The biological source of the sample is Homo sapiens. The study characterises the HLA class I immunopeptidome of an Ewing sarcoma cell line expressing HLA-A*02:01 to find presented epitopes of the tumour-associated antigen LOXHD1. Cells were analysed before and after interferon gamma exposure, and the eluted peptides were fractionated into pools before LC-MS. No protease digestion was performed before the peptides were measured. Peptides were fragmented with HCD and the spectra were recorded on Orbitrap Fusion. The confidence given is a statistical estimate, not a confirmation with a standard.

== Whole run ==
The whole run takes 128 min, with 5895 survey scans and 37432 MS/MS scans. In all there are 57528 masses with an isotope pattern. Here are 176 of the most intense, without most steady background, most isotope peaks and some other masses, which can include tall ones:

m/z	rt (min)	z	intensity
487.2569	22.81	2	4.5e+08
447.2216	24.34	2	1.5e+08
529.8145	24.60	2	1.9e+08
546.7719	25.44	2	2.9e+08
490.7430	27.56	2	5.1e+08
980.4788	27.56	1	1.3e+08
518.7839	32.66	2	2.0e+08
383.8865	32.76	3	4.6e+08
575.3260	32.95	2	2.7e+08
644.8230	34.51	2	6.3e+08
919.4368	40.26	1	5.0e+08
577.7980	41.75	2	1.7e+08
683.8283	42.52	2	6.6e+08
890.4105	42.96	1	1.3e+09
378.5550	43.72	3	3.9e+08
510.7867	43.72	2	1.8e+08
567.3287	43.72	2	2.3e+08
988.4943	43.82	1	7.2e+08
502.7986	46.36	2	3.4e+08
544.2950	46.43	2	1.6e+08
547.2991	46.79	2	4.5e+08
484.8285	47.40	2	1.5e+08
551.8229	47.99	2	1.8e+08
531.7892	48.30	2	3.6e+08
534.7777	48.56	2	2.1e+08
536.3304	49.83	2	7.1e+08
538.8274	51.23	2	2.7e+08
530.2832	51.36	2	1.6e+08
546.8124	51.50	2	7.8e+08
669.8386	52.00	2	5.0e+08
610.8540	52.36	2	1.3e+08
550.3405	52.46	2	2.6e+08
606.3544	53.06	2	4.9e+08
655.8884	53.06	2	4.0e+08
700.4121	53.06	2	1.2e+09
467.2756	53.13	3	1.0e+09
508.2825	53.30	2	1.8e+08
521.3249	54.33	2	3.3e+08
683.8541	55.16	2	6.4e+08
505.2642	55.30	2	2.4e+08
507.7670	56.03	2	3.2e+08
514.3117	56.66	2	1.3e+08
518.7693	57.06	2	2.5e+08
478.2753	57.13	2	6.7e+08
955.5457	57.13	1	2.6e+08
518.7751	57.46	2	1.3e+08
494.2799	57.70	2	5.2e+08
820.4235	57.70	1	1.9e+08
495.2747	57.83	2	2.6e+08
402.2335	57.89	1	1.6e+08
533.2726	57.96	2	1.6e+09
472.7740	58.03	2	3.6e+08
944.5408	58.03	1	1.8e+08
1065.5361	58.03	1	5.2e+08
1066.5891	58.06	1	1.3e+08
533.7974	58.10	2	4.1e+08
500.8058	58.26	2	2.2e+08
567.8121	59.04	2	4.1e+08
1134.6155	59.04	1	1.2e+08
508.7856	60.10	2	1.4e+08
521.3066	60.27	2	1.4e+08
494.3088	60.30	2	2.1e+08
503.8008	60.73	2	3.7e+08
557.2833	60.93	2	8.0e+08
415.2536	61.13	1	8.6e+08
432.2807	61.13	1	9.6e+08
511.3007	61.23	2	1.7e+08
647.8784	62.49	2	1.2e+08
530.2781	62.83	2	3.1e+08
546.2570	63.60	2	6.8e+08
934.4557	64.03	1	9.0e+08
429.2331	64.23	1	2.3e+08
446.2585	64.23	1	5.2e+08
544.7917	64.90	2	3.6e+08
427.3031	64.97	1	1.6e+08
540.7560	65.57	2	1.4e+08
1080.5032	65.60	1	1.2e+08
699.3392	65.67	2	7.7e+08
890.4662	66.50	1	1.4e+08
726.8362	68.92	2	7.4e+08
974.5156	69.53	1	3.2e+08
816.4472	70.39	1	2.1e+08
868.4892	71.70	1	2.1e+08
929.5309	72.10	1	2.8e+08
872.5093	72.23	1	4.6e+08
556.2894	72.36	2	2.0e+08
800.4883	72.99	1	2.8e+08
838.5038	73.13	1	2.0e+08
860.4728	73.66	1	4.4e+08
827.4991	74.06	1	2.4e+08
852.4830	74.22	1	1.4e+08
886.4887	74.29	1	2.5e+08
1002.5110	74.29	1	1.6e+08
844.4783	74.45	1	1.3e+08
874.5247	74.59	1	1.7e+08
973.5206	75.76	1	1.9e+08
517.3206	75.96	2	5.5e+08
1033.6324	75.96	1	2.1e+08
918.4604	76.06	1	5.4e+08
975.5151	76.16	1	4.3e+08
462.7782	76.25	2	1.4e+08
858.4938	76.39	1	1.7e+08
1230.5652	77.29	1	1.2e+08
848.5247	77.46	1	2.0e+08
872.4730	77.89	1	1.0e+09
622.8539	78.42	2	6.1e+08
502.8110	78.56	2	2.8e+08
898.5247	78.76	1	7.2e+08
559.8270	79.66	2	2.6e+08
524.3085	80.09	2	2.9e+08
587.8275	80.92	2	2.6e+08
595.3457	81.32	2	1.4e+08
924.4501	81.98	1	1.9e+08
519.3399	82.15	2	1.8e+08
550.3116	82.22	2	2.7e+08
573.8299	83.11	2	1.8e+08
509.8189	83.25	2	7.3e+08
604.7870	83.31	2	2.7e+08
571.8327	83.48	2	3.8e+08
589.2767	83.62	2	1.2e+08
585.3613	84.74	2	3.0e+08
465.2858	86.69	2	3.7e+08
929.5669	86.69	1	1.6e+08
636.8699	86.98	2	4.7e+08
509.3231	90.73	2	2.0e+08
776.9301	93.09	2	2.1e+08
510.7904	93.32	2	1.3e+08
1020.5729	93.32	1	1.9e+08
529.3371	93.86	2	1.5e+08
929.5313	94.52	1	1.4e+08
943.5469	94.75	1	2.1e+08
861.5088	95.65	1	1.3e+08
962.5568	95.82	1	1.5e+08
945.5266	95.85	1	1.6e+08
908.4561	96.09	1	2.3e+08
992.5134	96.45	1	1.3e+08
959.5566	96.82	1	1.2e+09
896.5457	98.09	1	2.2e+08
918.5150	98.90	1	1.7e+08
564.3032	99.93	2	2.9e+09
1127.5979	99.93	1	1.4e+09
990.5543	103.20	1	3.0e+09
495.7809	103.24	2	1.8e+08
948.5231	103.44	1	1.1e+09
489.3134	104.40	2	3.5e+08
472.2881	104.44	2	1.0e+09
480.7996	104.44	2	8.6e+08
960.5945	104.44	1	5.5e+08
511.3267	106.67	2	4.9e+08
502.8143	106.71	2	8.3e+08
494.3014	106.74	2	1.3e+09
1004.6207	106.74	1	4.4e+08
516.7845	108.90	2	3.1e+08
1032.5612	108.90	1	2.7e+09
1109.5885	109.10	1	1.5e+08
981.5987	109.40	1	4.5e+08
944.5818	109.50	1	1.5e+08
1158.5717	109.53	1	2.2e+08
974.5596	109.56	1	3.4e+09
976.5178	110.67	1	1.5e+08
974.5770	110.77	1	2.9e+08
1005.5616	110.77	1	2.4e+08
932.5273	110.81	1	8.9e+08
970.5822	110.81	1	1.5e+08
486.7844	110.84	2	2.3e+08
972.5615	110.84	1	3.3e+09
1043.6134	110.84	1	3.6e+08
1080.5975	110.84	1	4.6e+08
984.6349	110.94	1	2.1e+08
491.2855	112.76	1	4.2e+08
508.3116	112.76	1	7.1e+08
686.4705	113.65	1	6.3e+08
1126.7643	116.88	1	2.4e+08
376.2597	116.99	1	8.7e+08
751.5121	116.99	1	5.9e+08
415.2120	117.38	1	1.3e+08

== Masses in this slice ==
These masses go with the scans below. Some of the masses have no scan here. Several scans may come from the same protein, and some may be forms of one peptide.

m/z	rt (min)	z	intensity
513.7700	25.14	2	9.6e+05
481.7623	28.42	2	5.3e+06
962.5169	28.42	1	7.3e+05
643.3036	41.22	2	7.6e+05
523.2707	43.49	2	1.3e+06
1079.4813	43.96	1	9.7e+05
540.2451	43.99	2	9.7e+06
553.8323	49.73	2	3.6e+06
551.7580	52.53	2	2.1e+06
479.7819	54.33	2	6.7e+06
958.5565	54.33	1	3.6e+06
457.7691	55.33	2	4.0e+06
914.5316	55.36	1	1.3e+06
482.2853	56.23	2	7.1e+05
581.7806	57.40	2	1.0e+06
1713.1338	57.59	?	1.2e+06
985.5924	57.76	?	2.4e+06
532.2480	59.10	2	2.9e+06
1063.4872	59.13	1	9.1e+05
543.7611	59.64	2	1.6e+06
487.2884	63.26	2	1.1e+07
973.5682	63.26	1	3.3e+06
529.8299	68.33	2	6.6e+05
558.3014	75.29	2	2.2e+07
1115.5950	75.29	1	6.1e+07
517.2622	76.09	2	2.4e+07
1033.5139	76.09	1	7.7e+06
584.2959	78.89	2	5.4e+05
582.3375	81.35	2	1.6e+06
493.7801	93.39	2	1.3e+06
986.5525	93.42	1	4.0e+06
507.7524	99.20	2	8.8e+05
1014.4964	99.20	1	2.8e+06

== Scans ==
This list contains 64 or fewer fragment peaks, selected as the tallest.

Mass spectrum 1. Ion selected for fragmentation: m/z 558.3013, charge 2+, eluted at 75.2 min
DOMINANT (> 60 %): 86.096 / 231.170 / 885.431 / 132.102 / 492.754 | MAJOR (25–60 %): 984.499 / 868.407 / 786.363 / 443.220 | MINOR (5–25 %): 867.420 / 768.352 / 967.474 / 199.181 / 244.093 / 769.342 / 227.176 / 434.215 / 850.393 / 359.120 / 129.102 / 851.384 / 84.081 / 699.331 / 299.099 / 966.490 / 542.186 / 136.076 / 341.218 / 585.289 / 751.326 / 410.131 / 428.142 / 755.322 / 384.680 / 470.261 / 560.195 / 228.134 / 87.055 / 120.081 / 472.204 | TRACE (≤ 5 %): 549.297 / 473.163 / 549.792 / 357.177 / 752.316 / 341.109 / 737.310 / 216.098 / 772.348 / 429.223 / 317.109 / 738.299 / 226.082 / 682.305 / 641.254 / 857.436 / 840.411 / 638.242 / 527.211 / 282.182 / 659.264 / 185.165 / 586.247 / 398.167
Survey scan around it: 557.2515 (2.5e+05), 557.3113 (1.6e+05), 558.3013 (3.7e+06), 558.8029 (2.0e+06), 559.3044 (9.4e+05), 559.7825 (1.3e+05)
Ions assigned: 132.102 [y(1) +L]; 231.170 [y(2) +V]; 227.176 [b(2) +IL]; 341.218 [b(3) +N]; 470.261 [b(4) +E]; 585.289 [b(5) +D]; 699.331 [b(6) +N]; 786.363 [b(7) +S]; 885.431 [b(8) +V]; 984.499 [b(9) +V]; 682.305 [b(6)-NH3]; 768.352 [b(7)-H2O]; 769.342 [b(7)-NH3]; 867.420 [b(8)-H2O]; 868.407 [b(8)-NH3]; 966.490 [b(9)-H2O]; 967.474 [b(9)-NH3]; 199.181 [a(2)]; 857.436 [a(8)]; 549.297 [precursor-H2O++]; 549.792 [precursor-NH3++]; 216.098 [int(NE-CO)]; 226.082 [int(NE-H2O)]; 228.134 [int(LN)]; 244.093 [int(NE)]; 299.099 [int(DNS-H2O)]; 317.109 [int(DNS)]; 341.109 [int(NED-H2O)]; 357.177 [int(LNE)]; 359.120 [int(NED)]; 472.204 [int(LNED)]; 473.163 [int(NEDN)]; 86.096 [immonium L/I]; 87.055 [immonium N]
Likeliest peptide: ILNEDNSVVL (confidence 0.99)
Source protein: Cytoplasmic dynein 1 heavy chain 1 (DYNC1H1, Q14204)

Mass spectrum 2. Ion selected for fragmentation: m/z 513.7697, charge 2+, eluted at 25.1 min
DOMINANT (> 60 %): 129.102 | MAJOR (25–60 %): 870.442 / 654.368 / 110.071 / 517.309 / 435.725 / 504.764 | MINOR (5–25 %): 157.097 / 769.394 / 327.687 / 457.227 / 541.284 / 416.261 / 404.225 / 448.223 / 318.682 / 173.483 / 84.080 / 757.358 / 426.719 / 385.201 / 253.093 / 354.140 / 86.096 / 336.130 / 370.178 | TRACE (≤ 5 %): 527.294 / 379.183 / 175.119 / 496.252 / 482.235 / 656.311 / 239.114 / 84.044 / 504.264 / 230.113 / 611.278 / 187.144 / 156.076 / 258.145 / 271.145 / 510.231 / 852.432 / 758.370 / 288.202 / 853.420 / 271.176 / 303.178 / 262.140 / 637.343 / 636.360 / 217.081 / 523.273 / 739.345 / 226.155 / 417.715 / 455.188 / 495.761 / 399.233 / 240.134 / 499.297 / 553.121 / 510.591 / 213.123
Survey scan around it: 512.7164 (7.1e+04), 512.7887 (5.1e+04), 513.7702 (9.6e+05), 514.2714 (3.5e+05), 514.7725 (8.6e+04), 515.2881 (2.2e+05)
Ions assigned: 288.202 [y(2) +RL]; 416.261 [y(3) +Q]; 517.309 [y(4) +T]; 654.368 [y(5) +H]; 327.687 [y(5)++]; 769.394 [y(6) +D]; 385.201 [y(6)++]; 870.442 [y(7) +T]; 435.725 [y(7)++]; 157.097 [b(2) +GV]; 258.145 [b(3) +T]; 510.231 [b(5) +DH]; 611.278 [b(6) +T]; 448.223 [b(8)++ +QR]; 271.176 [y(2)-NH3]; 399.233 [y(3)-NH3]; 499.297 [y(4)-H2O]; 636.360 [y(5)-H2O]; 637.343 [y(5)-NH3]; 318.682 [y(5)-H2O++]; 852.432 [y(7)-H2O]; 853.420 [y(7)-NH3]; 426.719 [y(7)-H2O++]; 240.134 [b(3)-H2O]; 129.102 [a(2)]; 482.235 [a(5)]; 504.764 [precursor-H2O++]; 217.081 [int(TD)]; 230.113 [int(TQ)]; 239.114 [int(HT)]; 253.093 [int(DH)]; 336.130 [int(TDH-H2O)]; 354.140 [int(TDH)]; 455.188 [int(TDHT)]; 523.273 [int(HTQR)]; 84.044 [immonium Q-NH3]; 86.096 [immonium L/I]; 110.071 [immonium H]
Likeliest peptide: GVTDHTQRL (confidence 0.99)
Source protein: Cytoplasmic dynein 1 heavy chain 1 (DYNC1H1, Q14204)

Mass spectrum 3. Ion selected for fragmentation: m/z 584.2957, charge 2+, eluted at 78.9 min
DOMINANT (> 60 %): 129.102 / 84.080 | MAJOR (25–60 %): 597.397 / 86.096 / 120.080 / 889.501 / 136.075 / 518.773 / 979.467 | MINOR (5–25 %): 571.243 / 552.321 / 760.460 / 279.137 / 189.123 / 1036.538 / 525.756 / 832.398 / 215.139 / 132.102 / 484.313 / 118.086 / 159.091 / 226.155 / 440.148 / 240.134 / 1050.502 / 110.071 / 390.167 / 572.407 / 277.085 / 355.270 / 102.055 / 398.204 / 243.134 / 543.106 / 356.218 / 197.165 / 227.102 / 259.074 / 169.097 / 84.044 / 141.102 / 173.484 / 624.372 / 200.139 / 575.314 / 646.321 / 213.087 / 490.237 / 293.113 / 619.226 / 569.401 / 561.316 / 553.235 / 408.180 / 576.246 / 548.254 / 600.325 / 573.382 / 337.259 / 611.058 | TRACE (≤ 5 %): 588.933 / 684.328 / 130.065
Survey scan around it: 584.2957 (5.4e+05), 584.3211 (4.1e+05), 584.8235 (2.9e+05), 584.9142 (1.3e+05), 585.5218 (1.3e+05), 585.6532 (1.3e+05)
Ions assigned: 118.086 [y(1) +V]; 189.123 [y(2) +A]; 646.321 [b(5)]; 832.398 [b(6) +W]; 979.467 [b(7) +F]; 490.237 [b(7)++]; 1050.502 [b(8) +A]; 525.756 [b(8)++]; 240.134 [b(2)-NH3]; 390.167 [int(PEY)]; 576.246 [int(PEYW)]; 84.044 [immonium E-H2O]; 84.080 [immonium K-NH3]; 102.055 [immonium E]; 120.080 [immonium F]; 136.075 [immonium Y]; 159.091 [immonium W]
Likeliest peptide: KQPEYWFAV (confidence 0.98)
Source protein: Nuclear receptor coactivator 7 (NCOA7, Q8NI08)
Likely also present: KLLEIYEM(ox)L/2 at m/z 584.32, with 132.102 [y(1)]; 279.137 [y(2)]; 355.270 [b(3)]; 408.180 [y(3)]; 484.313 [b(4)]; 571.243 [y(4)]; 597.397 [b(5)]; 684.328 [y(5)]; 760.460 [b(6)]; 889.501 [b(7)]; 1036.538 [b(8)]

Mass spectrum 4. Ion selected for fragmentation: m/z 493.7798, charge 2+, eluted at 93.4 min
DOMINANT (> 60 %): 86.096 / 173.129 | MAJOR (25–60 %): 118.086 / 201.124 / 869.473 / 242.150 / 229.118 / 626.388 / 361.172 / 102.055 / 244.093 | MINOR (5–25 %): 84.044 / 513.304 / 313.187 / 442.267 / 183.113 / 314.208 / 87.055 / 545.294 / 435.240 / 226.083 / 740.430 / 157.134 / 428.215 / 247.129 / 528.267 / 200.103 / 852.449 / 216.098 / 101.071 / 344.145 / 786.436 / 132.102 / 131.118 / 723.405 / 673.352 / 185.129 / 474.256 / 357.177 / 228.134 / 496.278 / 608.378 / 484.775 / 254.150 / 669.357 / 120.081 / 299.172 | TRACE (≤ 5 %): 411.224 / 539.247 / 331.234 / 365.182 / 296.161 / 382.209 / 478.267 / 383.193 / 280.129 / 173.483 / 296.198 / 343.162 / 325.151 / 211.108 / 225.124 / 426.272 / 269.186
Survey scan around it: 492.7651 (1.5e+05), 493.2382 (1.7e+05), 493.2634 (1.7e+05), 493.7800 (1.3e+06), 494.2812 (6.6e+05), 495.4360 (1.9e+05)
Ions assigned: 118.086 [y(1) +V]; 247.129 [y(2) +E]; 361.172 [y(3) +N]; 474.256 [y(4) +L]; 545.294 [y(5) +A]; 673.352 [y(6) +Q]; 786.436 [y(7) +L]; 201.124 [b(2) +SL]; 314.208 [b(3) +L]; 442.267 [b(4) +Q]; 513.304 [b(5) +A]; 626.388 [b(6) +L]; 740.430 [b(7) +N]; 869.473 [b(8) +E]; 229.118 [y(2)-H2O]; 343.162 [y(3)-H2O]; 344.145 [y(3)-NH3]; 528.267 [y(5)-NH3]; 183.113 [b(2)-H2O]; 296.198 [b(3)-H2O]; 496.278 [b(5)-NH3]; 608.378 [b(6)-H2O]; 723.405 [b(7)-NH3]; 852.449 [b(8)-NH3]; 173.129 [a(2)]; 484.775 [precursor-H2O++]; 157.134 [int(AL-CO)]; 185.129 [int(AL)]; 200.103 [int(QA)]; 216.098 [int(NE-CO)]; 226.083 [int(NE-H2O)]; 228.134 [int(LN)]; 242.150 [int(LQ)]; 244.093 [int(NE)]; 299.172 [int(ALN)]; 313.187 [int(LQA)]; 357.177 [int(LNE)]; 426.272 [int(LLQA)]; 428.215 [int(ALNE)]; 84.044 [immonium E-H2O]; 86.096 [immonium L/I]; 87.055 [immonium N]; 101.071 [immonium Q]; 102.055 [immonium E]
Likeliest peptide: SLLQALNEV (confidence 0.99)
Source protein: Cytoplasmic dynein 1 heavy chain 1 (DYNC1H1, Q14204)

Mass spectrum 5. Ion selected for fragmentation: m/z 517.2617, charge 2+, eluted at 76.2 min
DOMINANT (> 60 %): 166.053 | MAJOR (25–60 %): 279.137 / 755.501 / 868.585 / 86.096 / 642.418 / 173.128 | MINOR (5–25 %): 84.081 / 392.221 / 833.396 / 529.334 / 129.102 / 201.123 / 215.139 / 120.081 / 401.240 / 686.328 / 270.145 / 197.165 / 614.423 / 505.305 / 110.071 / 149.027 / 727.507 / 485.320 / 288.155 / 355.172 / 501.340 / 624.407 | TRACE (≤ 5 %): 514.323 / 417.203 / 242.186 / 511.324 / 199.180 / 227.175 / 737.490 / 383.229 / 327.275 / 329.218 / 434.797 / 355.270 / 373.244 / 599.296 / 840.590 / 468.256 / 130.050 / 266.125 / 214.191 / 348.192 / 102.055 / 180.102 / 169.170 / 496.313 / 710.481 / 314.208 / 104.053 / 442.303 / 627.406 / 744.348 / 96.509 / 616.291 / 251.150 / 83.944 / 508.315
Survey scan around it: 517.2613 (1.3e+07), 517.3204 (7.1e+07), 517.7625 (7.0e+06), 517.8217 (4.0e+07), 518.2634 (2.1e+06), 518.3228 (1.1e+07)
Ions assigned: 355.172 [y(3) +HQA]; 468.256 [y(4) +L]; 599.296 [y(5) +M]; 686.328 [y(6) +S]; 833.396 [y(7) +F]; 417.203 [y(7)++]; 201.123 [b(2) +SL]; 348.192 [b(3) +F]; 173.128 [a(2)]; 86.096 [immonium L/I]; 104.053 [immonium M]; 110.071 [immonium H]; 120.081 [immonium F]
Likeliest peptide: SLFSMLHQA (confidence 0.98)
Source protein: Cytoplasmic dynein 1 heavy chain 1 (DYNC1H1, Q14204)
Likely also present: KLSSLIILM(ox)/2 at m/z 517.32, with 166.053 [y(1)]; 242.186 [b(2)]; 279.137 [y(2)]; 329.218 [b(3)]; 392.221 [y(3)]; 505.305 [y(4)]; 529.334 [b(5)]; 642.418 [b(6)]; 755.501 [b(7)]; 868.585 [b(8)]

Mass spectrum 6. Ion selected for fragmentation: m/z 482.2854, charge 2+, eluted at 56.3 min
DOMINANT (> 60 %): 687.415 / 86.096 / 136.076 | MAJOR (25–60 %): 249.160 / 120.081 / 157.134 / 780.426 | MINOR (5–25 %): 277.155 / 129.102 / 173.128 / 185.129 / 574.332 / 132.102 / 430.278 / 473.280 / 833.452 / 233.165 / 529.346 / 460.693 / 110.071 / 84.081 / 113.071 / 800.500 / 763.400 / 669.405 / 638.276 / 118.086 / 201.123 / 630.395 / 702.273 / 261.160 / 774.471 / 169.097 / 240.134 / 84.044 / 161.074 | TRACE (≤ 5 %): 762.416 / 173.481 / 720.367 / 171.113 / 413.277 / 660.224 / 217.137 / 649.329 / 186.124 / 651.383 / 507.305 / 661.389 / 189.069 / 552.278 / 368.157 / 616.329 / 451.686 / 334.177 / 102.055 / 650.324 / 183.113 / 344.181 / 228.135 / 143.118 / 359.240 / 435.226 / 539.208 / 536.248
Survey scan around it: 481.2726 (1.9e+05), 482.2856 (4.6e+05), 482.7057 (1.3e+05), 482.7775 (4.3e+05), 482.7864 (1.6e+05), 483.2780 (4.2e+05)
Ions assigned: 132.102 [y(1) +L]; 359.240 [y(3) +AR]; 430.278 [y(4) +A]; 529.346 [y(5) +V]; 630.395 [y(6) +T]; 687.415 [y(7) +G]; 800.500 [y(8) +L]; 277.155 [b(2) +YL]; 334.177 [b(3) +G]; 435.226 [b(4) +T]; 669.405 [y(7)-H2O]; 249.160 [a(2)]; 473.280 [precursor-H2O++]; 143.118 [int(LG-CO)]; 171.113 [int(LG)]; 173.128 [int(TV-CO)]; 183.113 [int(TV-H2O)]; 201.123 [int(TV)]; 86.096 [immonium L/I]; 136.076 [immonium Y]
Likeliest peptide: YLGTVAARL (confidence 0.99)
Source protein: Nipped-B-like protein (NIPBL, Q6KC79)
Likely also present: ALETHPALL/2 at m/z 482.78, with 185.129 [b(2)]; 413.277 [y(4)]; 552.278 [b(5)]; 649.329 [b(6)]; 651.383 [y(6)]; 720.367 [b(7)]; 780.426 [y(7)]; 833.452 [b(8)]

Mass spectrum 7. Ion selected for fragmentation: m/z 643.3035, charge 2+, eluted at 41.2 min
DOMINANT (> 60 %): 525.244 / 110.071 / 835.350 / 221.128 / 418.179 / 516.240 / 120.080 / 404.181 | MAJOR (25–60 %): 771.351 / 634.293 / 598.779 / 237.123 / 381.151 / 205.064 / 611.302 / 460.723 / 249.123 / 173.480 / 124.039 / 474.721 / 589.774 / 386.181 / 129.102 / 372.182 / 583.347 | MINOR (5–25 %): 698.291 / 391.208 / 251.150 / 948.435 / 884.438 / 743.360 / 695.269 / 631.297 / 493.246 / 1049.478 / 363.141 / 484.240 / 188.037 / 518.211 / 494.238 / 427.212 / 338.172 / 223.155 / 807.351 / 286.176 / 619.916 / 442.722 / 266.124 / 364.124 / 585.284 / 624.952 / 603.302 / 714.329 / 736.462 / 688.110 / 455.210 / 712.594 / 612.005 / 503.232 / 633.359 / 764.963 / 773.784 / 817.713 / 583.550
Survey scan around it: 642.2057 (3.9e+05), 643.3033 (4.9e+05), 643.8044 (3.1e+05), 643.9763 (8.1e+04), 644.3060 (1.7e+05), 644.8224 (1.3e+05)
Ions assigned: 237.123 [y(2) +FA]; 338.172 [y(3) +T]; 205.064 [b(2) +GM(ox)]; 455.210 [b(4) +LH]; 698.291 [b(6) +QD]; 835.350 [b(7) +H]; 418.179 [b(7)++]; 948.435 [b(8) +I]; 474.721 [b(8)++]; 1049.478 [b(9) +T]; 525.244 [b(9)++]; 598.779 [b(10)++ +F]; 391.208 [b(4)-CH4SO]; 771.351 [b(7)-CH4SO]; 884.438 [b(8)-CH4SO]; 516.240 [b(9)-H2O++]; 589.774 [b(10)-H2O++]; 427.212 [a(4)]; 807.351 [a(7)]; 611.302 [precursor-CH4SO++]; 634.293 [precursor-H2O++]; 221.128 [int(TF-CO)]; 223.155 [int(LH-CO)]; 249.123 [int(TF)]; 251.150 [int(LH)]; 266.124 [int(HQ)]; 381.151 [int(HQD)]; 494.238 [int(LHQD)]; 518.211 [int(HQDH)]; 110.071 [immonium H]; 120.080 [immonium F]
Likeliest peptide: GM(ox)LHQDHITFA (confidence 0.99)
Source protein: Cytoplasmic dynein 1 heavy chain 1 (DYNC1H1, Q14204)

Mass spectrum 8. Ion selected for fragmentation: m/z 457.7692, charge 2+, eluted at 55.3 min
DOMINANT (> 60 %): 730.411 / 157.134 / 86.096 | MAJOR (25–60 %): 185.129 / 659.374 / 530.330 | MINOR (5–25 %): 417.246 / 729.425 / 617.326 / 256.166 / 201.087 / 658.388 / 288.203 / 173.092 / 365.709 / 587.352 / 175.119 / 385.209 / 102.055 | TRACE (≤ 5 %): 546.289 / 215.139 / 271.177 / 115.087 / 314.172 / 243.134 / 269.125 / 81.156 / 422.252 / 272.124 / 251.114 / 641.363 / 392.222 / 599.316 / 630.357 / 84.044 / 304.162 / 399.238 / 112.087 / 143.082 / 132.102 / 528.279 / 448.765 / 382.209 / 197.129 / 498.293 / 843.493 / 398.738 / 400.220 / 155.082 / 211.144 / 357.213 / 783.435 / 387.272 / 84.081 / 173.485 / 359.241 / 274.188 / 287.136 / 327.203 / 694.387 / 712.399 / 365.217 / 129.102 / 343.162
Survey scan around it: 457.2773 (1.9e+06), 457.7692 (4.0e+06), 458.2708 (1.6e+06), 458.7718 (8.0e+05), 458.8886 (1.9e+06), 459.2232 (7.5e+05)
Ions assigned: 132.102 [y(1) +I]; 288.203 [y(2) +R]; 417.246 [y(3) +E]; 530.330 [y(4) +I]; 659.374 [y(5) +E]; 730.411 [y(6) +A]; 365.709 [y(6)++]; 843.493 [y(7) +L]; 422.252 [y(7)++]; 185.129 [b(2) +AL]; 256.166 [b(3) +A]; 385.209 [b(4) +E]; 498.293 [b(5) +I]; 783.435 [b(7) +ER]; 392.222 [b(7)++]; 271.177 [y(2)-NH3]; 399.238 [y(3)-H2O]; 400.220 [y(3)-NH3]; 641.363 [y(5)-H2O]; 712.399 [y(6)-H2O]; 157.134 [a(2)]; 357.213 [a(4)]; 448.765 [precursor-H2O++]; 173.092 [int(AE-CO)]; 201.087 [int(AE)]; 215.139 [int(EI-CO)]; 243.134 [int(EI)]; 314.172 [int(LAE)]; 528.279 [int(EIER)]; 84.044 [immonium E-H2O]; 86.096 [immonium L/I]; 102.055 [immonium E]; 112.087 [immonium R-NH3]
Likeliest peptide: ALAEIERI (confidence 0.99)
Source protein: Nipped-B-like protein (NIPBL, Q6KC79)

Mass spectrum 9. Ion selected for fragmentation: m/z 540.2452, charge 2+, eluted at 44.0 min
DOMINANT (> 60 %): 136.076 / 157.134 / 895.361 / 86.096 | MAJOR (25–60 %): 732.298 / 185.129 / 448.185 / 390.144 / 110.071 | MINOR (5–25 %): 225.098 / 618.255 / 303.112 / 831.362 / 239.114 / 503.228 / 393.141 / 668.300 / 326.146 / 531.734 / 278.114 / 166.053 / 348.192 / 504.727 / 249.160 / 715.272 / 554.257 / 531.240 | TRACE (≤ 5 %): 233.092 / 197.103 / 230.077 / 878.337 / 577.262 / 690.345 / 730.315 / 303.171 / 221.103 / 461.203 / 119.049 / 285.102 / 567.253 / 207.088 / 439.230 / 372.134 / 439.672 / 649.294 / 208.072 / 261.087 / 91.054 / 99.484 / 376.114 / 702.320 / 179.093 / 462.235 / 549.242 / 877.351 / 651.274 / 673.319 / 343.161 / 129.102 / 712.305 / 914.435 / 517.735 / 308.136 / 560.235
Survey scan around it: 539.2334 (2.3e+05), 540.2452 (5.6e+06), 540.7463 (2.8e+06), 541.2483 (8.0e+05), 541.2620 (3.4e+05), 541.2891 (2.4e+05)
Ions assigned: 166.053 [y(1) +M(ox)]; 303.112 [y(2) +H]; 390.144 [y(3) +S]; 503.228 [y(4) +I]; 618.255 [y(5) +D]; 732.298 [y(6) +N]; 895.361 [y(7) +Y]; 448.185 [y(7)++]; 504.727 [y(8)++ +L]; 185.129 [b(2) +AL]; 348.192 [b(3) +Y]; 462.235 [b(4) +N]; 577.262 [b(5) +D]; 690.345 [b(6) +I]; 914.435 [b(8) +SH]; 239.114 [y(2)-CH4SO]; 285.102 [y(2)-H2O]; 326.146 [y(3)-CH4SO]; 372.134 [y(3)-H2O]; 439.230 [y(4)-CH4SO]; 554.257 [y(5)-CH4SO]; 668.300 [y(6)-CH4SO]; 715.272 [y(6)-NH3]; 831.362 [y(7)-CH4SO]; 877.351 [y(7)-H2O]; 878.337 [y(7)-NH3]; 439.672 [y(7)-NH3++]; 560.235 [b(5)-NH3]; 673.319 [b(6)-NH3]; 157.134 [a(2)]; 531.240 [precursor-H2O++]; 531.734 [precursor-NH3++]; 197.103 [int(SH-CO)]; 207.088 [int(SH-H2O)]; 225.098 [int(SH)]; 230.077 [int(ND)]; 278.114 [int(YN)]; 343.161 [int(NDI)]; 393.141 [int(YND)]; 86.096 [immonium L/I]; 110.071 [immonium H]; 136.076 [immonium Y]
Likeliest peptide: ALYNDISHM(ox) (confidence 0.99)
Source protein: Nuclear receptor coactivator 7 (NCOA7, Q8NI08)

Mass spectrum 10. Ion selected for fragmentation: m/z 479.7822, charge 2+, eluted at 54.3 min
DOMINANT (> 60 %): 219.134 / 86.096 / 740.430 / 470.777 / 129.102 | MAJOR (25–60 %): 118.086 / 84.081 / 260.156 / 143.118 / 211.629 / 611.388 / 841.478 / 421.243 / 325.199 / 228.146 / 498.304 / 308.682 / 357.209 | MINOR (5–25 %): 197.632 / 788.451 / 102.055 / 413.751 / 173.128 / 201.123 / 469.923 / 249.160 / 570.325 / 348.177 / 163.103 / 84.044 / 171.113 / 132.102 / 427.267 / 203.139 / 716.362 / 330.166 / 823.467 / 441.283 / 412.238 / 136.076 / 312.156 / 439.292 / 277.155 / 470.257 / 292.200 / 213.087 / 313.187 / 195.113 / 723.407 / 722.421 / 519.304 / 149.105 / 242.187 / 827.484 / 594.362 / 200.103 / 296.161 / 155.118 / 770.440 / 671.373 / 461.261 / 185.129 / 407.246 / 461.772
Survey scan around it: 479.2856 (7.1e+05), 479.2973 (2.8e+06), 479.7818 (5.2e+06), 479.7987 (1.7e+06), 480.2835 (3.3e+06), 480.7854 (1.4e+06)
Ions assigned: 118.086 [y(1) +V]; 219.134 [y(2) +T]; 348.177 [y(3) +E]; 461.261 [y(4) +L]; 788.451 [y(7) +KQA]; 171.113 [b(2) +GL]; 427.267 [b(4) +KQ]; 498.304 [b(5) +A]; 611.388 [b(6) +L]; 740.430 [b(7) +E]; 841.478 [b(8) +T]; 421.243 [b(8)++]; 201.123 [y(2)-H2O]; 330.166 [y(3)-H2O]; 770.440 [y(7)-H2O]; 594.362 [b(6)-NH3]; 722.421 [b(7)-H2O]; 723.407 [b(7)-NH3]; 823.467 [b(8)-H2O]; 412.238 [b(8)-H2O++]; 143.118 [a(2)]; 470.777 [precursor-H2O++]; 185.129 [int(AL)]; 200.103 [int(QA)]; 242.187 [int(LK)]; 313.187 [int(QAL)]; 441.283 [int(LKQA)]; 84.044 [immonium E-H2O]; 84.081 [immonium K-NH3]; 86.096 [immonium L/I]; 102.055 [immonium E]
Likeliest peptide: GLKQALETV (confidence 0.99)
Source protein: Cytoplasmic dynein 1 heavy chain 1 (DYNC1H1, Q14204)

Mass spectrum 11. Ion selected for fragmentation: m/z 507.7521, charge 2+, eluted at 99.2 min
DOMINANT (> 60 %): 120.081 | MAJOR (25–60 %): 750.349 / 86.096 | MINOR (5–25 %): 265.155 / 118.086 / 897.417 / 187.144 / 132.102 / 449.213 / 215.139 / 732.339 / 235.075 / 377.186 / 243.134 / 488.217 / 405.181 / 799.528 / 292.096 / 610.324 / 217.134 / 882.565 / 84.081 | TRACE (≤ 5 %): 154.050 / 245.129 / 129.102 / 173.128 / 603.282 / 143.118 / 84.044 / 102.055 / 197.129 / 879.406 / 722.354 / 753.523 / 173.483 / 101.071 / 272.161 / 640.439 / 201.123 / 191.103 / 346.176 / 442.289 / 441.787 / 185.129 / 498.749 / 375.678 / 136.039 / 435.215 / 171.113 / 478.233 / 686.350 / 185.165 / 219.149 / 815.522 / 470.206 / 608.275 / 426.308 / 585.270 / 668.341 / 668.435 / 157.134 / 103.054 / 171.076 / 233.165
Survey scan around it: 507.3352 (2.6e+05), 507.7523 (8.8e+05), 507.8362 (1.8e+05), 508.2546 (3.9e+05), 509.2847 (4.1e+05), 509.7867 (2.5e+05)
Ions assigned: 118.086 [y(1) +V]; 265.155 [y(2) +F]; 610.324 [y(5) +TPF]; 235.075 [b(2) +SM(ox)]; 292.096 [b(3) +G]; 405.181 [b(4) +I]; 603.282 [b(6) +TP]; 750.349 [b(7) +F]; 897.417 [b(8) +F]; 171.076 [b(2)-CH4SO]; 488.217 [b(5)-H2O]; 585.270 [b(6)-H2O]; 686.350 [b(7)-CH4SO]; 732.339 [b(7)-H2O]; 879.406 [b(8)-H2O]; 377.186 [a(4)]; 722.354 [a(7)]; 498.749 [precursor-H2O++]; 143.118 [int(GI-CO)]; 171.113 [int(GI)]; 217.134 [int(PF-CO)]; 245.129 [int(PF)]; 272.161 [int(GIT)]; 346.176 [int(TPF)]; 86.096 [immonium L/I]; 120.081 [immonium F]
Likeliest peptide: SM(ox)GITPFFV (confidence 0.99)
Source protein: Nipped-B-like protein (NIPBL, Q6KC79)
Likely also present: TLLKALLEI/2 at m/z 507.33, with 132.102 [y(1)]; 215.139 [b(2)]; 640.439 [b(6)]; 753.523 [b(7)]; 799.528 [y(7)]; 882.565 [b(8)]

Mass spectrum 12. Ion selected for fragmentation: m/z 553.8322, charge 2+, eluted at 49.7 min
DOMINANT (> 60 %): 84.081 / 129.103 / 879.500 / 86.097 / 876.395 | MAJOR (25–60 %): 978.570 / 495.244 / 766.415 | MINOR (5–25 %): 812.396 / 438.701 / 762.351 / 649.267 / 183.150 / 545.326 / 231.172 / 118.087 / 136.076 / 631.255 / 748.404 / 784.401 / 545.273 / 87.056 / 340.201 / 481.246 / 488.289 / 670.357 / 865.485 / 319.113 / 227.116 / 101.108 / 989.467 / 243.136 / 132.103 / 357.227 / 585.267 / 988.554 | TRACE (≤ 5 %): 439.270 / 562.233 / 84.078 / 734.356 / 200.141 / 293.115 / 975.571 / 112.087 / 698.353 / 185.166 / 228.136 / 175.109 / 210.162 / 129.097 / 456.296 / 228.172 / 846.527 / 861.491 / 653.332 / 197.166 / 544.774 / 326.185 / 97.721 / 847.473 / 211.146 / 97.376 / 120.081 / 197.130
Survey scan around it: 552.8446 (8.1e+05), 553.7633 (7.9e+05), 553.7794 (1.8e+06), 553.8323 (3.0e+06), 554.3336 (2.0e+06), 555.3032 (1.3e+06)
Ions assigned: 132.103 [y(1) +L]; 766.415 [y(6)]; 879.500 [y(7) +L]; 978.570 [y(8) +V]; 228.172 [b(2) +KV]; 846.527 [b(7)]; 975.571 [b(8) +E]; 488.289 [b(8)++]; 243.136 [y(2)-H2O]; 748.404 [y(6)-H2O]; 861.491 [y(7)-H2O]; 210.162 [b(2)-H2O]; 211.146 [b(2)-NH3]; 101.108 [a(1)]; 545.326 [precursor-NH3++]; 357.227 [int(LSR)]; 456.296 [int(VLSR)]; 84.081 [immonium K-NH3]; 86.097 [immonium L/I]; 112.087 [immonium R-NH3]; 136.076 [immonium Y]
Likeliest peptide: KVLSRVYEL (confidence 0.99)
Source protein: Protein FAM200A (FAM200A, Q8TCP9)
Likely also present: RM(ox)EESLNIV/2 at m/z 553.78, with 118.087 [y(1)]; 231.172 [y(2)]; 562.233 [b(4)]; 649.267 [b(5)]; 762.351 [b(6)]; 876.395 [b(7)]

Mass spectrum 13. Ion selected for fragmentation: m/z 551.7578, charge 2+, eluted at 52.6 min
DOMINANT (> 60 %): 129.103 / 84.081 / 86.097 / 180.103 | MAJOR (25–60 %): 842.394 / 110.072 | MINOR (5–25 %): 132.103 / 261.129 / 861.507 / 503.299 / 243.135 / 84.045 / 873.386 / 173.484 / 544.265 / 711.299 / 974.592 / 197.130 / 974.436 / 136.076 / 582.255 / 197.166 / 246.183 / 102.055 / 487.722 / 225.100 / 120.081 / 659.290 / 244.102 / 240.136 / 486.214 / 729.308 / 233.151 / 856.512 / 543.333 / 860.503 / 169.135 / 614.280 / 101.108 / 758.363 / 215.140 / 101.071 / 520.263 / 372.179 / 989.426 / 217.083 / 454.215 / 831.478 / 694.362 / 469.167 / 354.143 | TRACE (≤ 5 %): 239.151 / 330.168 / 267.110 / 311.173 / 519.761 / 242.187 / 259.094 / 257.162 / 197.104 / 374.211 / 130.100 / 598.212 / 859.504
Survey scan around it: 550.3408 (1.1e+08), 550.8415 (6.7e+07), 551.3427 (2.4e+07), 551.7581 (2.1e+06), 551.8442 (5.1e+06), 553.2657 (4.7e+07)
Ions assigned: 132.103 [y(1) +L]; 614.280 [y(5)]; 729.308 [y(6) +D]; 842.394 [y(7) +L]; 989.426 [y(8) +M(ox)]; 261.129 [b(2) +LM(ox)]; 374.211 [b(3) +L]; 486.214 [b(8)++]; 243.135 [y(2)-H2O]; 372.179 [y(3)-H2O]; 711.299 [y(6)-H2O]; 197.130 [b(2)-CH4SO]; 519.761 [precursor-CH4SO++]; 354.143 [int(SHE)]; 469.167 [int(DSHE)]; 84.045 [immonium E-H2O]; 86.097 [immonium L/I]; 102.055 [immonium E]; 110.072 [immonium H]
Likeliest peptide: LM(ox)LDSHEEL (confidence 0.99)
Source protein: Cytoplasmic dynein 1 heavy chain 1 (DYNC1H1, Q14204)

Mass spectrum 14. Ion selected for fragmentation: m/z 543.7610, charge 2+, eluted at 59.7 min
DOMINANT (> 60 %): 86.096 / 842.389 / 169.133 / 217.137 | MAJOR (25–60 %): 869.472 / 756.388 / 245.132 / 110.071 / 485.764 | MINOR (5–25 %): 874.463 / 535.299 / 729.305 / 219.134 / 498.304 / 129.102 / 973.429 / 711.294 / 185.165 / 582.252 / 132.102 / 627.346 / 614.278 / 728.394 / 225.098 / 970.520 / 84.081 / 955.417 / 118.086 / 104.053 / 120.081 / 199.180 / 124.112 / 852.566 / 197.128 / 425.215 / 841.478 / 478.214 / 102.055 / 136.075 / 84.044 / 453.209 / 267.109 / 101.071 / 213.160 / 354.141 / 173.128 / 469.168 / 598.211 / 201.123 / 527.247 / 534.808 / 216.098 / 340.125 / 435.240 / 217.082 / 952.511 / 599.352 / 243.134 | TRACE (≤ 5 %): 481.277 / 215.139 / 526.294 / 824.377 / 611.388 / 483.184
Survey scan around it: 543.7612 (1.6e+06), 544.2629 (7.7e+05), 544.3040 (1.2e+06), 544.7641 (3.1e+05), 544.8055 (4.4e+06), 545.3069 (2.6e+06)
Compared with scan 13, the neutral mass is about 15.99 Da lighter. Recurring here: scan 13's y(1), y(5), y(6) and y(7). Shifted by that mass, divided by the ion's charge: scan 13's b(2) to 245.132, b(8)++ to 478.214, y(8) to 973.429.
Ions assigned: 132.102 [y(1) +L]; 527.247 [y(4) +HEE]; 614.278 [y(5) +S]; 729.305 [y(6) +D]; 842.389 [y(7) +L]; 973.429 [y(8) +M]; 245.132 [b(2) +LM]; 955.417 [b(8)]; 478.214 [b(8)++]; 243.134 [y(2)-H2O]; 711.294 [y(6)-H2O]; 824.377 [y(7)-H2O]; 217.137 [a(2)]; 225.098 [int(SH)]; 267.109 [int(HE)]; 340.125 [int(DSH)]; 354.141 [int(SHE)]; 453.209 [int(LDSH)]; 469.168 [int(DSHE)]; 483.184 [int(SHEE)]; 84.044 [immonium E-H2O]; 86.096 [immonium L/I]; 102.055 [immonium E]; 104.053 [immonium M]; 110.071 [immonium H]
Likeliest peptide: LMLDSHEEL (confidence 0.99)
Source protein: Cytoplasmic dynein 1 heavy chain 1 (DYNC1H1, Q14204)

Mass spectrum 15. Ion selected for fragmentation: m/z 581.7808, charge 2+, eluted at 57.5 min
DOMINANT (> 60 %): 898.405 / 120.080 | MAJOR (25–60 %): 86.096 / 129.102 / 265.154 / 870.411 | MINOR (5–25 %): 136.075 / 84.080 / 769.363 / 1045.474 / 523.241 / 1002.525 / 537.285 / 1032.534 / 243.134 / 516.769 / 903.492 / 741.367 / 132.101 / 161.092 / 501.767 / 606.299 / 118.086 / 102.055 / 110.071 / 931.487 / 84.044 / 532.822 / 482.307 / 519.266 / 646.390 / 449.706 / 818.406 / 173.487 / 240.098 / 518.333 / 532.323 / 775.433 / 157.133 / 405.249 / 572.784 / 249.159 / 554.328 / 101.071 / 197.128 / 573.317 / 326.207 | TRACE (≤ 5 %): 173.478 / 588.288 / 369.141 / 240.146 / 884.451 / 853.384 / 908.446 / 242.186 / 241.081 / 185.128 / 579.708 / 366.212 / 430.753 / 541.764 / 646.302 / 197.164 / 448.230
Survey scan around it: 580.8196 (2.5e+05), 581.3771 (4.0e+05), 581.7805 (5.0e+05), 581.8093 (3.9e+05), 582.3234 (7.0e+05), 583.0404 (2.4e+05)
Ions assigned: 118.086 [y(1) +V]; 265.154 [y(2) +F]; 448.230 [b(3) +RQY]; 519.266 [b(4) +A]; 606.299 [b(5) +S]; 769.363 [b(6) +Y]; 898.405 [b(7) +E]; 449.706 [b(7)++]; 1045.474 [b(8) +F]; 523.241 [b(8)++]; 588.288 [b(5)-H2O]; 741.367 [a(6)]; 870.411 [a(7)]; 84.044 [immonium E-H2O]; 101.071 [immonium Q]; 102.055 [immonium E]; 120.080 [immonium F]; 136.075 [immonium Y]
Likeliest peptide: RQYASYEFV (confidence 0.99)
Source protein: Cytoplasmic dynein 1 heavy chain 1 (DYNC1H1, Q14204)

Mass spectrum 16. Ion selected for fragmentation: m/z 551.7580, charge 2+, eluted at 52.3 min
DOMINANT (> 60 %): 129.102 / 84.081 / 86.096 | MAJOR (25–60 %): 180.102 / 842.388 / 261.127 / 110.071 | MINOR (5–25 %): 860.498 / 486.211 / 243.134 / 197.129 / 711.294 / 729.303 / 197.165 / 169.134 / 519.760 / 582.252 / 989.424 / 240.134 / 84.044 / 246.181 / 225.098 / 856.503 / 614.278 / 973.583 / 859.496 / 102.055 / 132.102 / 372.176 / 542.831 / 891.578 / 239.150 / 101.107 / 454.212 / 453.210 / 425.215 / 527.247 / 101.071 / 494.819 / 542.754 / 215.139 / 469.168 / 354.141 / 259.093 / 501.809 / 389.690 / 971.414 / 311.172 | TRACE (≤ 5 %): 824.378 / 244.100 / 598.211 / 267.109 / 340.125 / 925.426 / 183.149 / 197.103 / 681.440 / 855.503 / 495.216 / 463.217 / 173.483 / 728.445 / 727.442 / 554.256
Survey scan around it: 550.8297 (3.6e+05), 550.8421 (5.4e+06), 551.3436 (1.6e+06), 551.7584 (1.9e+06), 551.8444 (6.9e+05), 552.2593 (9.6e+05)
Same precursor as scan 13 and at about the same time. Recurring here: that scan's b(2), b(8)++, y(1), y(5), y(6) and y(8).
Ions assigned: 132.102 [y(1) +L]; 527.247 [y(4) +HEE]; 614.278 [y(5) +S]; 729.303 [y(6) +D]; 989.424 [y(8) +M(ox)L]; 495.216 [y(8)++]; 261.127 [b(2) +LM(ox)]; 971.414 [b(8)]; 486.211 [b(8)++]; 243.134 [y(2)-H2O]; 372.176 [y(3)-H2O]; 711.294 [y(6)-H2O]; 824.378 [y(7)-H2O]; 925.426 [y(8)-CH4SO]; 463.217 [y(8)-CH4SO++]; 197.129 [b(2)-CH4SO]; 519.760 [precursor-CH4SO++]; 542.754 [precursor-H2O++]; 340.125 [int(DSH)]; 354.141 [int(SHE)]; 453.210 [int(LDSH)]; 469.168 [int(DSHE)]; 84.044 [immonium E-H2O]; 86.096 [immonium L/I]; 102.055 [immonium E]; 110.071 [immonium H]
Likeliest peptide: LM(ox)LDSHEEL (confidence 0.99)
Source protein: Cytoplasmic dynein 1 heavy chain 1 (DYNC1H1, Q14204)

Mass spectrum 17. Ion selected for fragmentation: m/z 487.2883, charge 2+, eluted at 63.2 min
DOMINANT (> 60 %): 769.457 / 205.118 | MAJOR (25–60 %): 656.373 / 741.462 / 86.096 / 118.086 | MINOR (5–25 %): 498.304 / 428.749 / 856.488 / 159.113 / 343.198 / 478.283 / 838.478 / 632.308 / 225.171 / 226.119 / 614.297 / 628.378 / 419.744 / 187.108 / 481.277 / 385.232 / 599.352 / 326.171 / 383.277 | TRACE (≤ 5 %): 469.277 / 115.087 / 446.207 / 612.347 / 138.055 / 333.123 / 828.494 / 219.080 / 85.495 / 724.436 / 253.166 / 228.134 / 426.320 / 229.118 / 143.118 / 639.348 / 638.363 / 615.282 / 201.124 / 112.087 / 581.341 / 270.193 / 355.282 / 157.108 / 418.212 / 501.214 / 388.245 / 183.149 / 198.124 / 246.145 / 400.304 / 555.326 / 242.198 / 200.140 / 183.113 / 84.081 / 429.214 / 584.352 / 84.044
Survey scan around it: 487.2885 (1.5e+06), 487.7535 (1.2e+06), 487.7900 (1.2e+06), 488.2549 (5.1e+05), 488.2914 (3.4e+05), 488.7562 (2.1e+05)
Ions assigned: 118.086 [y(1) +V]; 205.118 [y(2) +S]; 270.193 [b(2) +RI]; 383.277 [b(3) +L]; 498.304 [b(4) +D]; 599.352 [b(5) +T]; 656.373 [b(6) +G]; 769.457 [b(7) +I]; 385.232 [b(7)++]; 856.488 [b(8) +S]; 428.749 [b(8)++]; 187.108 [y(2)-H2O]; 253.166 [b(2)-NH3]; 481.277 [b(4)-NH3]; 581.341 [b(5)-H2O]; 638.363 [b(6)-H2O]; 639.348 [b(6)-NH3]; 838.478 [b(8)-H2O]; 419.744 [b(8)-H2O++]; 242.198 [a(2)]; 355.282 [a(3)]; 628.378 [a(6)]; 741.462 [a(7)]; 828.494 [a(8)]; 478.283 [precursor-H2O++]; 183.113 [int(IS-H2O)]; 201.124 [int(IS)]; 229.118 [int(LD)]; 86.096 [immonium L/I]; 112.087 [immonium R-NH3]
Likeliest peptide: RILDTGISV (confidence 0.99)
Source protein: Nipped-B-like protein (NIPBL, Q6KC79)

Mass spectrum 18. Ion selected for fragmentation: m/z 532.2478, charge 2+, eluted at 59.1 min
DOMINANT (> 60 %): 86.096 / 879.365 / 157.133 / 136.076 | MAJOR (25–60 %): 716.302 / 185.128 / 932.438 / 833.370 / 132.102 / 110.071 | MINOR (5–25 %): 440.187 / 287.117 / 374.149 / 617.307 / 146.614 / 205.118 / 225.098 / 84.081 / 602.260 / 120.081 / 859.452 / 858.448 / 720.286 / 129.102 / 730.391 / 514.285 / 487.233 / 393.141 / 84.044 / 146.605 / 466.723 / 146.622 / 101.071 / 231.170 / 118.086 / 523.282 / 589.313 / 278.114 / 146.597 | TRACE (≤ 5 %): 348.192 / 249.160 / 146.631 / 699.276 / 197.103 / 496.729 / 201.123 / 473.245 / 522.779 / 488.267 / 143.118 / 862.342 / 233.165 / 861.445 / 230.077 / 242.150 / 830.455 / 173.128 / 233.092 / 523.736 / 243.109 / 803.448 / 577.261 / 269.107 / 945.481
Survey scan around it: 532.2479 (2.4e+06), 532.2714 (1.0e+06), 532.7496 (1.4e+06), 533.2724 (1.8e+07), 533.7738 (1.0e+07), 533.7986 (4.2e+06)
Against scan 9, this peptide measures about 15.99 Da lighter. Shared peaks include scan 9's b(2), b(3) and b(5). Moved by the same mass: scan 9's y(2) to 287.117, y(3) to 374.149, y(4) to 487.233, y(5) to 602.260, y(6) to 716.302.
Ions assigned: 287.117 [y(2) +HM]; 374.149 [y(3) +S]; 487.233 [y(4) +I]; 602.260 [y(5) +D]; 716.302 [y(6) +N]; 879.365 [y(7) +Y]; 440.187 [y(7)++]; 496.729 [y(8)++ +L]; 185.128 [b(2) +AL]; 348.192 [b(3) +Y]; 577.261 [b(5) +ND]; 269.107 [y(2)-H2O]; 699.276 [y(6)-NH3]; 862.342 [y(7)-NH3]; 157.133 [a(2)]; 523.736 [precursor-NH3++]; 173.128 [int(IS-CO)]; 197.103 [int(SH-CO)]; 201.123 [int(IS)]; 225.098 [int(SH)]; 230.077 [int(ND)]; 278.114 [int(YN)]; 393.141 [int(YND)]; 86.096 [immonium L/I]; 110.071 [immonium H]; 136.076 [immonium Y]
Likeliest peptide: ALYNDISHM (confidence 0.99)
Source protein: Nuclear receptor coactivator 7 (NCOA7, Q8NI08)

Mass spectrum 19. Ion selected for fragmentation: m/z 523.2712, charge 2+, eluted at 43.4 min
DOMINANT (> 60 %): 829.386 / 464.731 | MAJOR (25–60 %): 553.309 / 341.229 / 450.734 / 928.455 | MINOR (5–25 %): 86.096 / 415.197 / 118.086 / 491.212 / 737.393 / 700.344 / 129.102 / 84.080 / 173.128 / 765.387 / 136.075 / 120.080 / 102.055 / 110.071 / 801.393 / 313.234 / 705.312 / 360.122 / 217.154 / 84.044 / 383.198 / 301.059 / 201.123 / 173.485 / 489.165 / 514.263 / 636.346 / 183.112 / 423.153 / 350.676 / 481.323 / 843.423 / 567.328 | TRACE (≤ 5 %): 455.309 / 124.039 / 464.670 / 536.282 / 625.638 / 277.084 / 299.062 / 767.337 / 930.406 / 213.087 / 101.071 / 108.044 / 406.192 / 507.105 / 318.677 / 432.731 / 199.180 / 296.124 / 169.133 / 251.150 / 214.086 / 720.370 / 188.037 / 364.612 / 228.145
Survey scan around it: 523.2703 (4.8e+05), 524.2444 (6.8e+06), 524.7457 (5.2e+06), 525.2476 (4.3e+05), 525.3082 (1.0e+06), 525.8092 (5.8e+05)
Ions assigned: 118.086 [y(1) +V]; 217.154 [y(2) +V]; 705.312 [y(6)]; 228.145 [b(2) +RA]; 341.229 [b(3) +L]; 553.309 [b(5) +PD]; 700.344 [b(6) +M(ox)]; 350.676 [b(6)++]; 829.386 [b(7) +E]; 415.197 [b(7)++]; 928.455 [b(8) +V]; 464.731 [b(8)++]; 536.282 [b(5)-NH3]; 636.346 [b(6)-CH4SO]; 765.387 [b(7)-CH4SO]; 406.192 [b(7)-H2O++]; 313.234 [a(3)]; 801.393 [a(7)]; 514.263 [precursor-H2O++]; 213.087 [int(PD)]; 277.084 [int(M(ox)E)]; 360.122 [int(PDM(ox))]; 489.165 [int(PDM(ox)E)]; 84.044 [immonium E-H2O]; 86.096 [immonium L/I]; 102.055 [immonium E]
Likeliest peptide: RALPDM(ox)EVV (confidence 0.99)
Source protein: Cytoplasmic dynein 1 heavy chain 1 (DYNC1H1, Q14204)

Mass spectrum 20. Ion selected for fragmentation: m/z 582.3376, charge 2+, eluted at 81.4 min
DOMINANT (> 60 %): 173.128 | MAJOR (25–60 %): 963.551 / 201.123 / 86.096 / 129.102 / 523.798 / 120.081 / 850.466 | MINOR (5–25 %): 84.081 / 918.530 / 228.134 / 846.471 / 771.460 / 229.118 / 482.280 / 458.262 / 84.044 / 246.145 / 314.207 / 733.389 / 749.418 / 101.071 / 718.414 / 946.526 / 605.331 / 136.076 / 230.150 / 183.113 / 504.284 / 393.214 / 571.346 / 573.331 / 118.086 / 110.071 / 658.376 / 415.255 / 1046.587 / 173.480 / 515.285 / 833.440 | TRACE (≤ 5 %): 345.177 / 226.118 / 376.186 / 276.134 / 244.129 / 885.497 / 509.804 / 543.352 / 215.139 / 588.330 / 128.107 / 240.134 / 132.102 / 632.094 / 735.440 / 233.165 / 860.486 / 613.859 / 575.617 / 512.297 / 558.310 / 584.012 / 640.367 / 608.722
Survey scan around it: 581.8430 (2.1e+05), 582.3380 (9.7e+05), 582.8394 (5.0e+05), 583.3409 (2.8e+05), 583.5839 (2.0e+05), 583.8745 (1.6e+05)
Ions assigned: 118.086 [y(1) +V]; 246.145 [y(2) +Q]; 393.214 [y(3) +F]; 749.418 [y(6) +KDL]; 850.466 [y(7) +T]; 963.551 [y(8) +I]; 482.280 [y(8)++]; 201.123 [b(2) +SI]; 314.207 [b(3) +I]; 415.255 [b(4) +T]; 543.352 [b(5) +K]; 658.376 [b(6) +D]; 771.460 [b(7) +L]; 918.530 [b(8) +F]; 1046.587 [b(9) +Q]; 523.798 [b(9)++]; 228.134 [y(2)-H2O]; 229.118 [y(2)-NH3]; 376.186 [y(3)-NH3]; 833.440 [y(7)-NH3]; 946.526 [y(8)-NH3]; 183.113 [b(2)-H2O]; 640.367 [b(6)-H2O]; 515.285 [b(9)-NH3++]; 173.128 [a(2)]; 573.331 [precursor-H2O++]; 215.139 [int(IT)]; 230.150 [int(TK)]; 244.129 [int(KD)]; 276.134 [int(FQ)]; 345.177 [int(TKD)]; 458.262 [int(ITKD)]; 504.284 [int(KDLF)]; 84.044 [immonium Q-NH3]; 84.081 [immonium K-NH3]; 86.096 [immonium L/I]; 101.071 [immonium Q]; 120.081 [immonium F]
Likeliest peptide: SIITKDLFQV (confidence 0.99)
Source protein: Cytoplasmic dynein 1 heavy chain 1 (DYNC1H1, Q14204)

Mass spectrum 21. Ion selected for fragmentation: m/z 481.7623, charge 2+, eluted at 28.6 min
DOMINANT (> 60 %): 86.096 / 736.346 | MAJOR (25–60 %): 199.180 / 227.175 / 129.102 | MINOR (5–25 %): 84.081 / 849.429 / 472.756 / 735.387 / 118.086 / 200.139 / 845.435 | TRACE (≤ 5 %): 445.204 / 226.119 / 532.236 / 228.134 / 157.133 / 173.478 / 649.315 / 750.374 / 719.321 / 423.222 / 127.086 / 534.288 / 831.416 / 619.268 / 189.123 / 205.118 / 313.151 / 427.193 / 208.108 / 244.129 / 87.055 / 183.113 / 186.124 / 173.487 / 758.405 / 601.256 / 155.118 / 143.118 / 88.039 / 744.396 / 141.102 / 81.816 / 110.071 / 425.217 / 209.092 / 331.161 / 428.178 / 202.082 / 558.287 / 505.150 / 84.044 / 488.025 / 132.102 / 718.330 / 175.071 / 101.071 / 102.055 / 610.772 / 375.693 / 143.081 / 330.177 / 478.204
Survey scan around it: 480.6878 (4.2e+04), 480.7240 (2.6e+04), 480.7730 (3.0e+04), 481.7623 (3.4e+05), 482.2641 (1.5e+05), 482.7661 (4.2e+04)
Ions assigned: 118.086 [y(1) +V]; 205.118 [y(2) +S]; 534.288 [y(5) +KNS]; 649.315 [y(6) +D]; 736.346 [y(7) +S]; 849.429 [y(8) +L]; 425.217 [y(8)++]; 227.175 [b(2) +IL]; 758.405 [b(7)]; 845.435 [b(8) +S]; 423.222 [b(8)++]; 718.330 [y(7)-H2O]; 719.321 [y(7)-NH3]; 831.416 [y(8)-H2O]; 199.180 [a(2)]; 472.756 [precursor-H2O++]; 175.071 [int(SS)]; 202.082 [int(NS)]; 244.129 [int(DK)]; 313.151 [int(SDK-H2O)]; 330.177 [int(KNS)]; 331.161 [int(SDK)]; 445.204 [int(SDKN)]; 84.081 [immonium K-NH3]; 86.096 [immonium L/I]; 87.055 [immonium N]; 88.039 [immonium D]
Likeliest peptide: ILSDKNSSV (confidence 0.99)
Source protein: Nipped-B-like protein (NIPBL, Q6KC79)

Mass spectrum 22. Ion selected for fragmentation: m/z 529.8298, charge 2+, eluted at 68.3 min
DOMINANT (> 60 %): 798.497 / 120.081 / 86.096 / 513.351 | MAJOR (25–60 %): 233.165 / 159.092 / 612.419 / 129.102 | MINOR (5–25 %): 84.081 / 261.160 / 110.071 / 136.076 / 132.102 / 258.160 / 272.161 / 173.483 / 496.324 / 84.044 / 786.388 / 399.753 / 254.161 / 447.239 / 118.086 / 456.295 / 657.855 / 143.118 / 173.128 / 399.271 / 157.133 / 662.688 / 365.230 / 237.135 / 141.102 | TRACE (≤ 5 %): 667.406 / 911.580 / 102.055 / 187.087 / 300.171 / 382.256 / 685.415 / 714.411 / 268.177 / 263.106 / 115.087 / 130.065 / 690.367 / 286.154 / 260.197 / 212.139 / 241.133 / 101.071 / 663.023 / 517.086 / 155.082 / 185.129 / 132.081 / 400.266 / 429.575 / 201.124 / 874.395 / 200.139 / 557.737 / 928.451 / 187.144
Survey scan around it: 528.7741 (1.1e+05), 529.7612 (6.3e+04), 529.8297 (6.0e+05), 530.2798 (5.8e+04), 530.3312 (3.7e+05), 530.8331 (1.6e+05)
Ions assigned: 132.102 [y(1) +L]; 260.197 [y(2) +K]; 513.351 [y(4) +PR]; 612.419 [y(5) +V]; 798.497 [y(6) +W]; 399.753 [y(6)++]; 911.580 [y(7) +L]; 456.295 [y(7)++]; 261.160 [b(2) +FL]; 447.239 [b(3) +W]; 399.271 [y(3)-NH3]; 496.324 [y(4)-NH3]; 233.165 [a(2)]; 254.161 [int(PR)]; 258.160 [int(WV-CO)]; 286.154 [int(WV)]; 300.171 [int(LW)]; 382.256 [int(PRK)]; 84.081 [immonium K-NH3]; 86.096 [immonium L/I]; 120.081 [immonium F]; 159.092 [immonium W]
Likeliest peptide: FLWVPRKL (confidence 0.99)
Source protein: Actin-histidine N-methyltransferase (SETD3, Q86TU7)

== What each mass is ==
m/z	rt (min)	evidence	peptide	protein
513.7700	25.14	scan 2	GVTDHTQRL	DYNC1H1
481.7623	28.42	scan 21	ILSDKNSSV	NIPBL
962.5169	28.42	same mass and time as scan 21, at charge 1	ILSDKNSSV	NIPBL
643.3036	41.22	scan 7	GM(ox)LHQDHITFA	DYNC1H1
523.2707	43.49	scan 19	RALPDM(ox)EVV	DYNC1H1
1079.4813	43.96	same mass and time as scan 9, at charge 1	ALYNDISHM(ox)	NCOA7
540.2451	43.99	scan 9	ALYNDISHM(ox)	NCOA7
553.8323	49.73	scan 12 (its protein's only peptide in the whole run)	KVLSRVYEL	FAM200A (rests on one peptide)
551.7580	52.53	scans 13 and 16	LM(ox)LDSHEEL	DYNC1H1
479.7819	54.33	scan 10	GLKQALETV	DYNC1H1
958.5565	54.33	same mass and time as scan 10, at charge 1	GLKQALETV	DYNC1H1
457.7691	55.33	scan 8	ALAEIERI	NIPBL
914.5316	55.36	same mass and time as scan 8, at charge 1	ALAEIERI	NIPBL
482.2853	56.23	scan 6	YLGTVAARL	NIPBL
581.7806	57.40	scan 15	RQYASYEFV	DYNC1H1
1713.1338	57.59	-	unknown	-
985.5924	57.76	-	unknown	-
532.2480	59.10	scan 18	ALYNDISHM	NCOA7
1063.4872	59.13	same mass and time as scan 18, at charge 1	ALYNDISHM	NCOA7
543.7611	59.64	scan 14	LMLDSHEEL	DYNC1H1
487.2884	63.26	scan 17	RILDTGISV	NIPBL
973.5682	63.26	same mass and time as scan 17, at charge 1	RILDTGISV	NIPBL
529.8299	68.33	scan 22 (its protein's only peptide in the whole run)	FLWVPRKL	SETD3 (rests on one peptide)
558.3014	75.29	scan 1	ILNEDNSVVL	DYNC1H1
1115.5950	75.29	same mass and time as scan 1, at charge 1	ILNEDNSVVL	DYNC1H1
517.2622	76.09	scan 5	SLFSMLHQA	DYNC1H1
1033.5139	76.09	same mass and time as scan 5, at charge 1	SLFSMLHQA	DYNC1H1
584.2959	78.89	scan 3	KQPEYWFAV	NCOA7
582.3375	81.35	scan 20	SIITKDLFQV	DYNC1H1
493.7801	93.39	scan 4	SLLQALNEV	DYNC1H1
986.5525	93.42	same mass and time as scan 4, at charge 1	SLLQALNEV	DYNC1H1
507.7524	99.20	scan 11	SM(ox)GITPFFV	NIPBL
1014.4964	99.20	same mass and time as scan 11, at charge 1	SM(ox)GITPFFV	NIPBL

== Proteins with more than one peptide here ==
- Scans 1, 2, 4, 5, 7, 10, 13, 14, 15, 16, 19 and 20: 10 peptides of Cytoplasmic dynein 1 heavy chain 1 (DYNC1H1, Q14204). These scans cover residues 321-329, 1378-1386, 1665-1674, 2457-2465, 2610-2618, 3042-3050, 3748-3756, 3848-3866 and 3874-3884 of its 4646 residues.
- Scans 3, 9 and 18: 2 peptides of Nuclear receptor coactivator 7 (NCOA7, Q8NI08). These scans cover residues 279-287 and 687-695 of its 942 residues.
- Scans 6, 8, 11, 17 and 21: 5 peptides of Nipped-B-like protein (NIPBL, Q6KC79). These scans cover residues 473-480, 1416-1424, 1612-1620, 1856-1864 and 2219-2227 of its 2804 residues.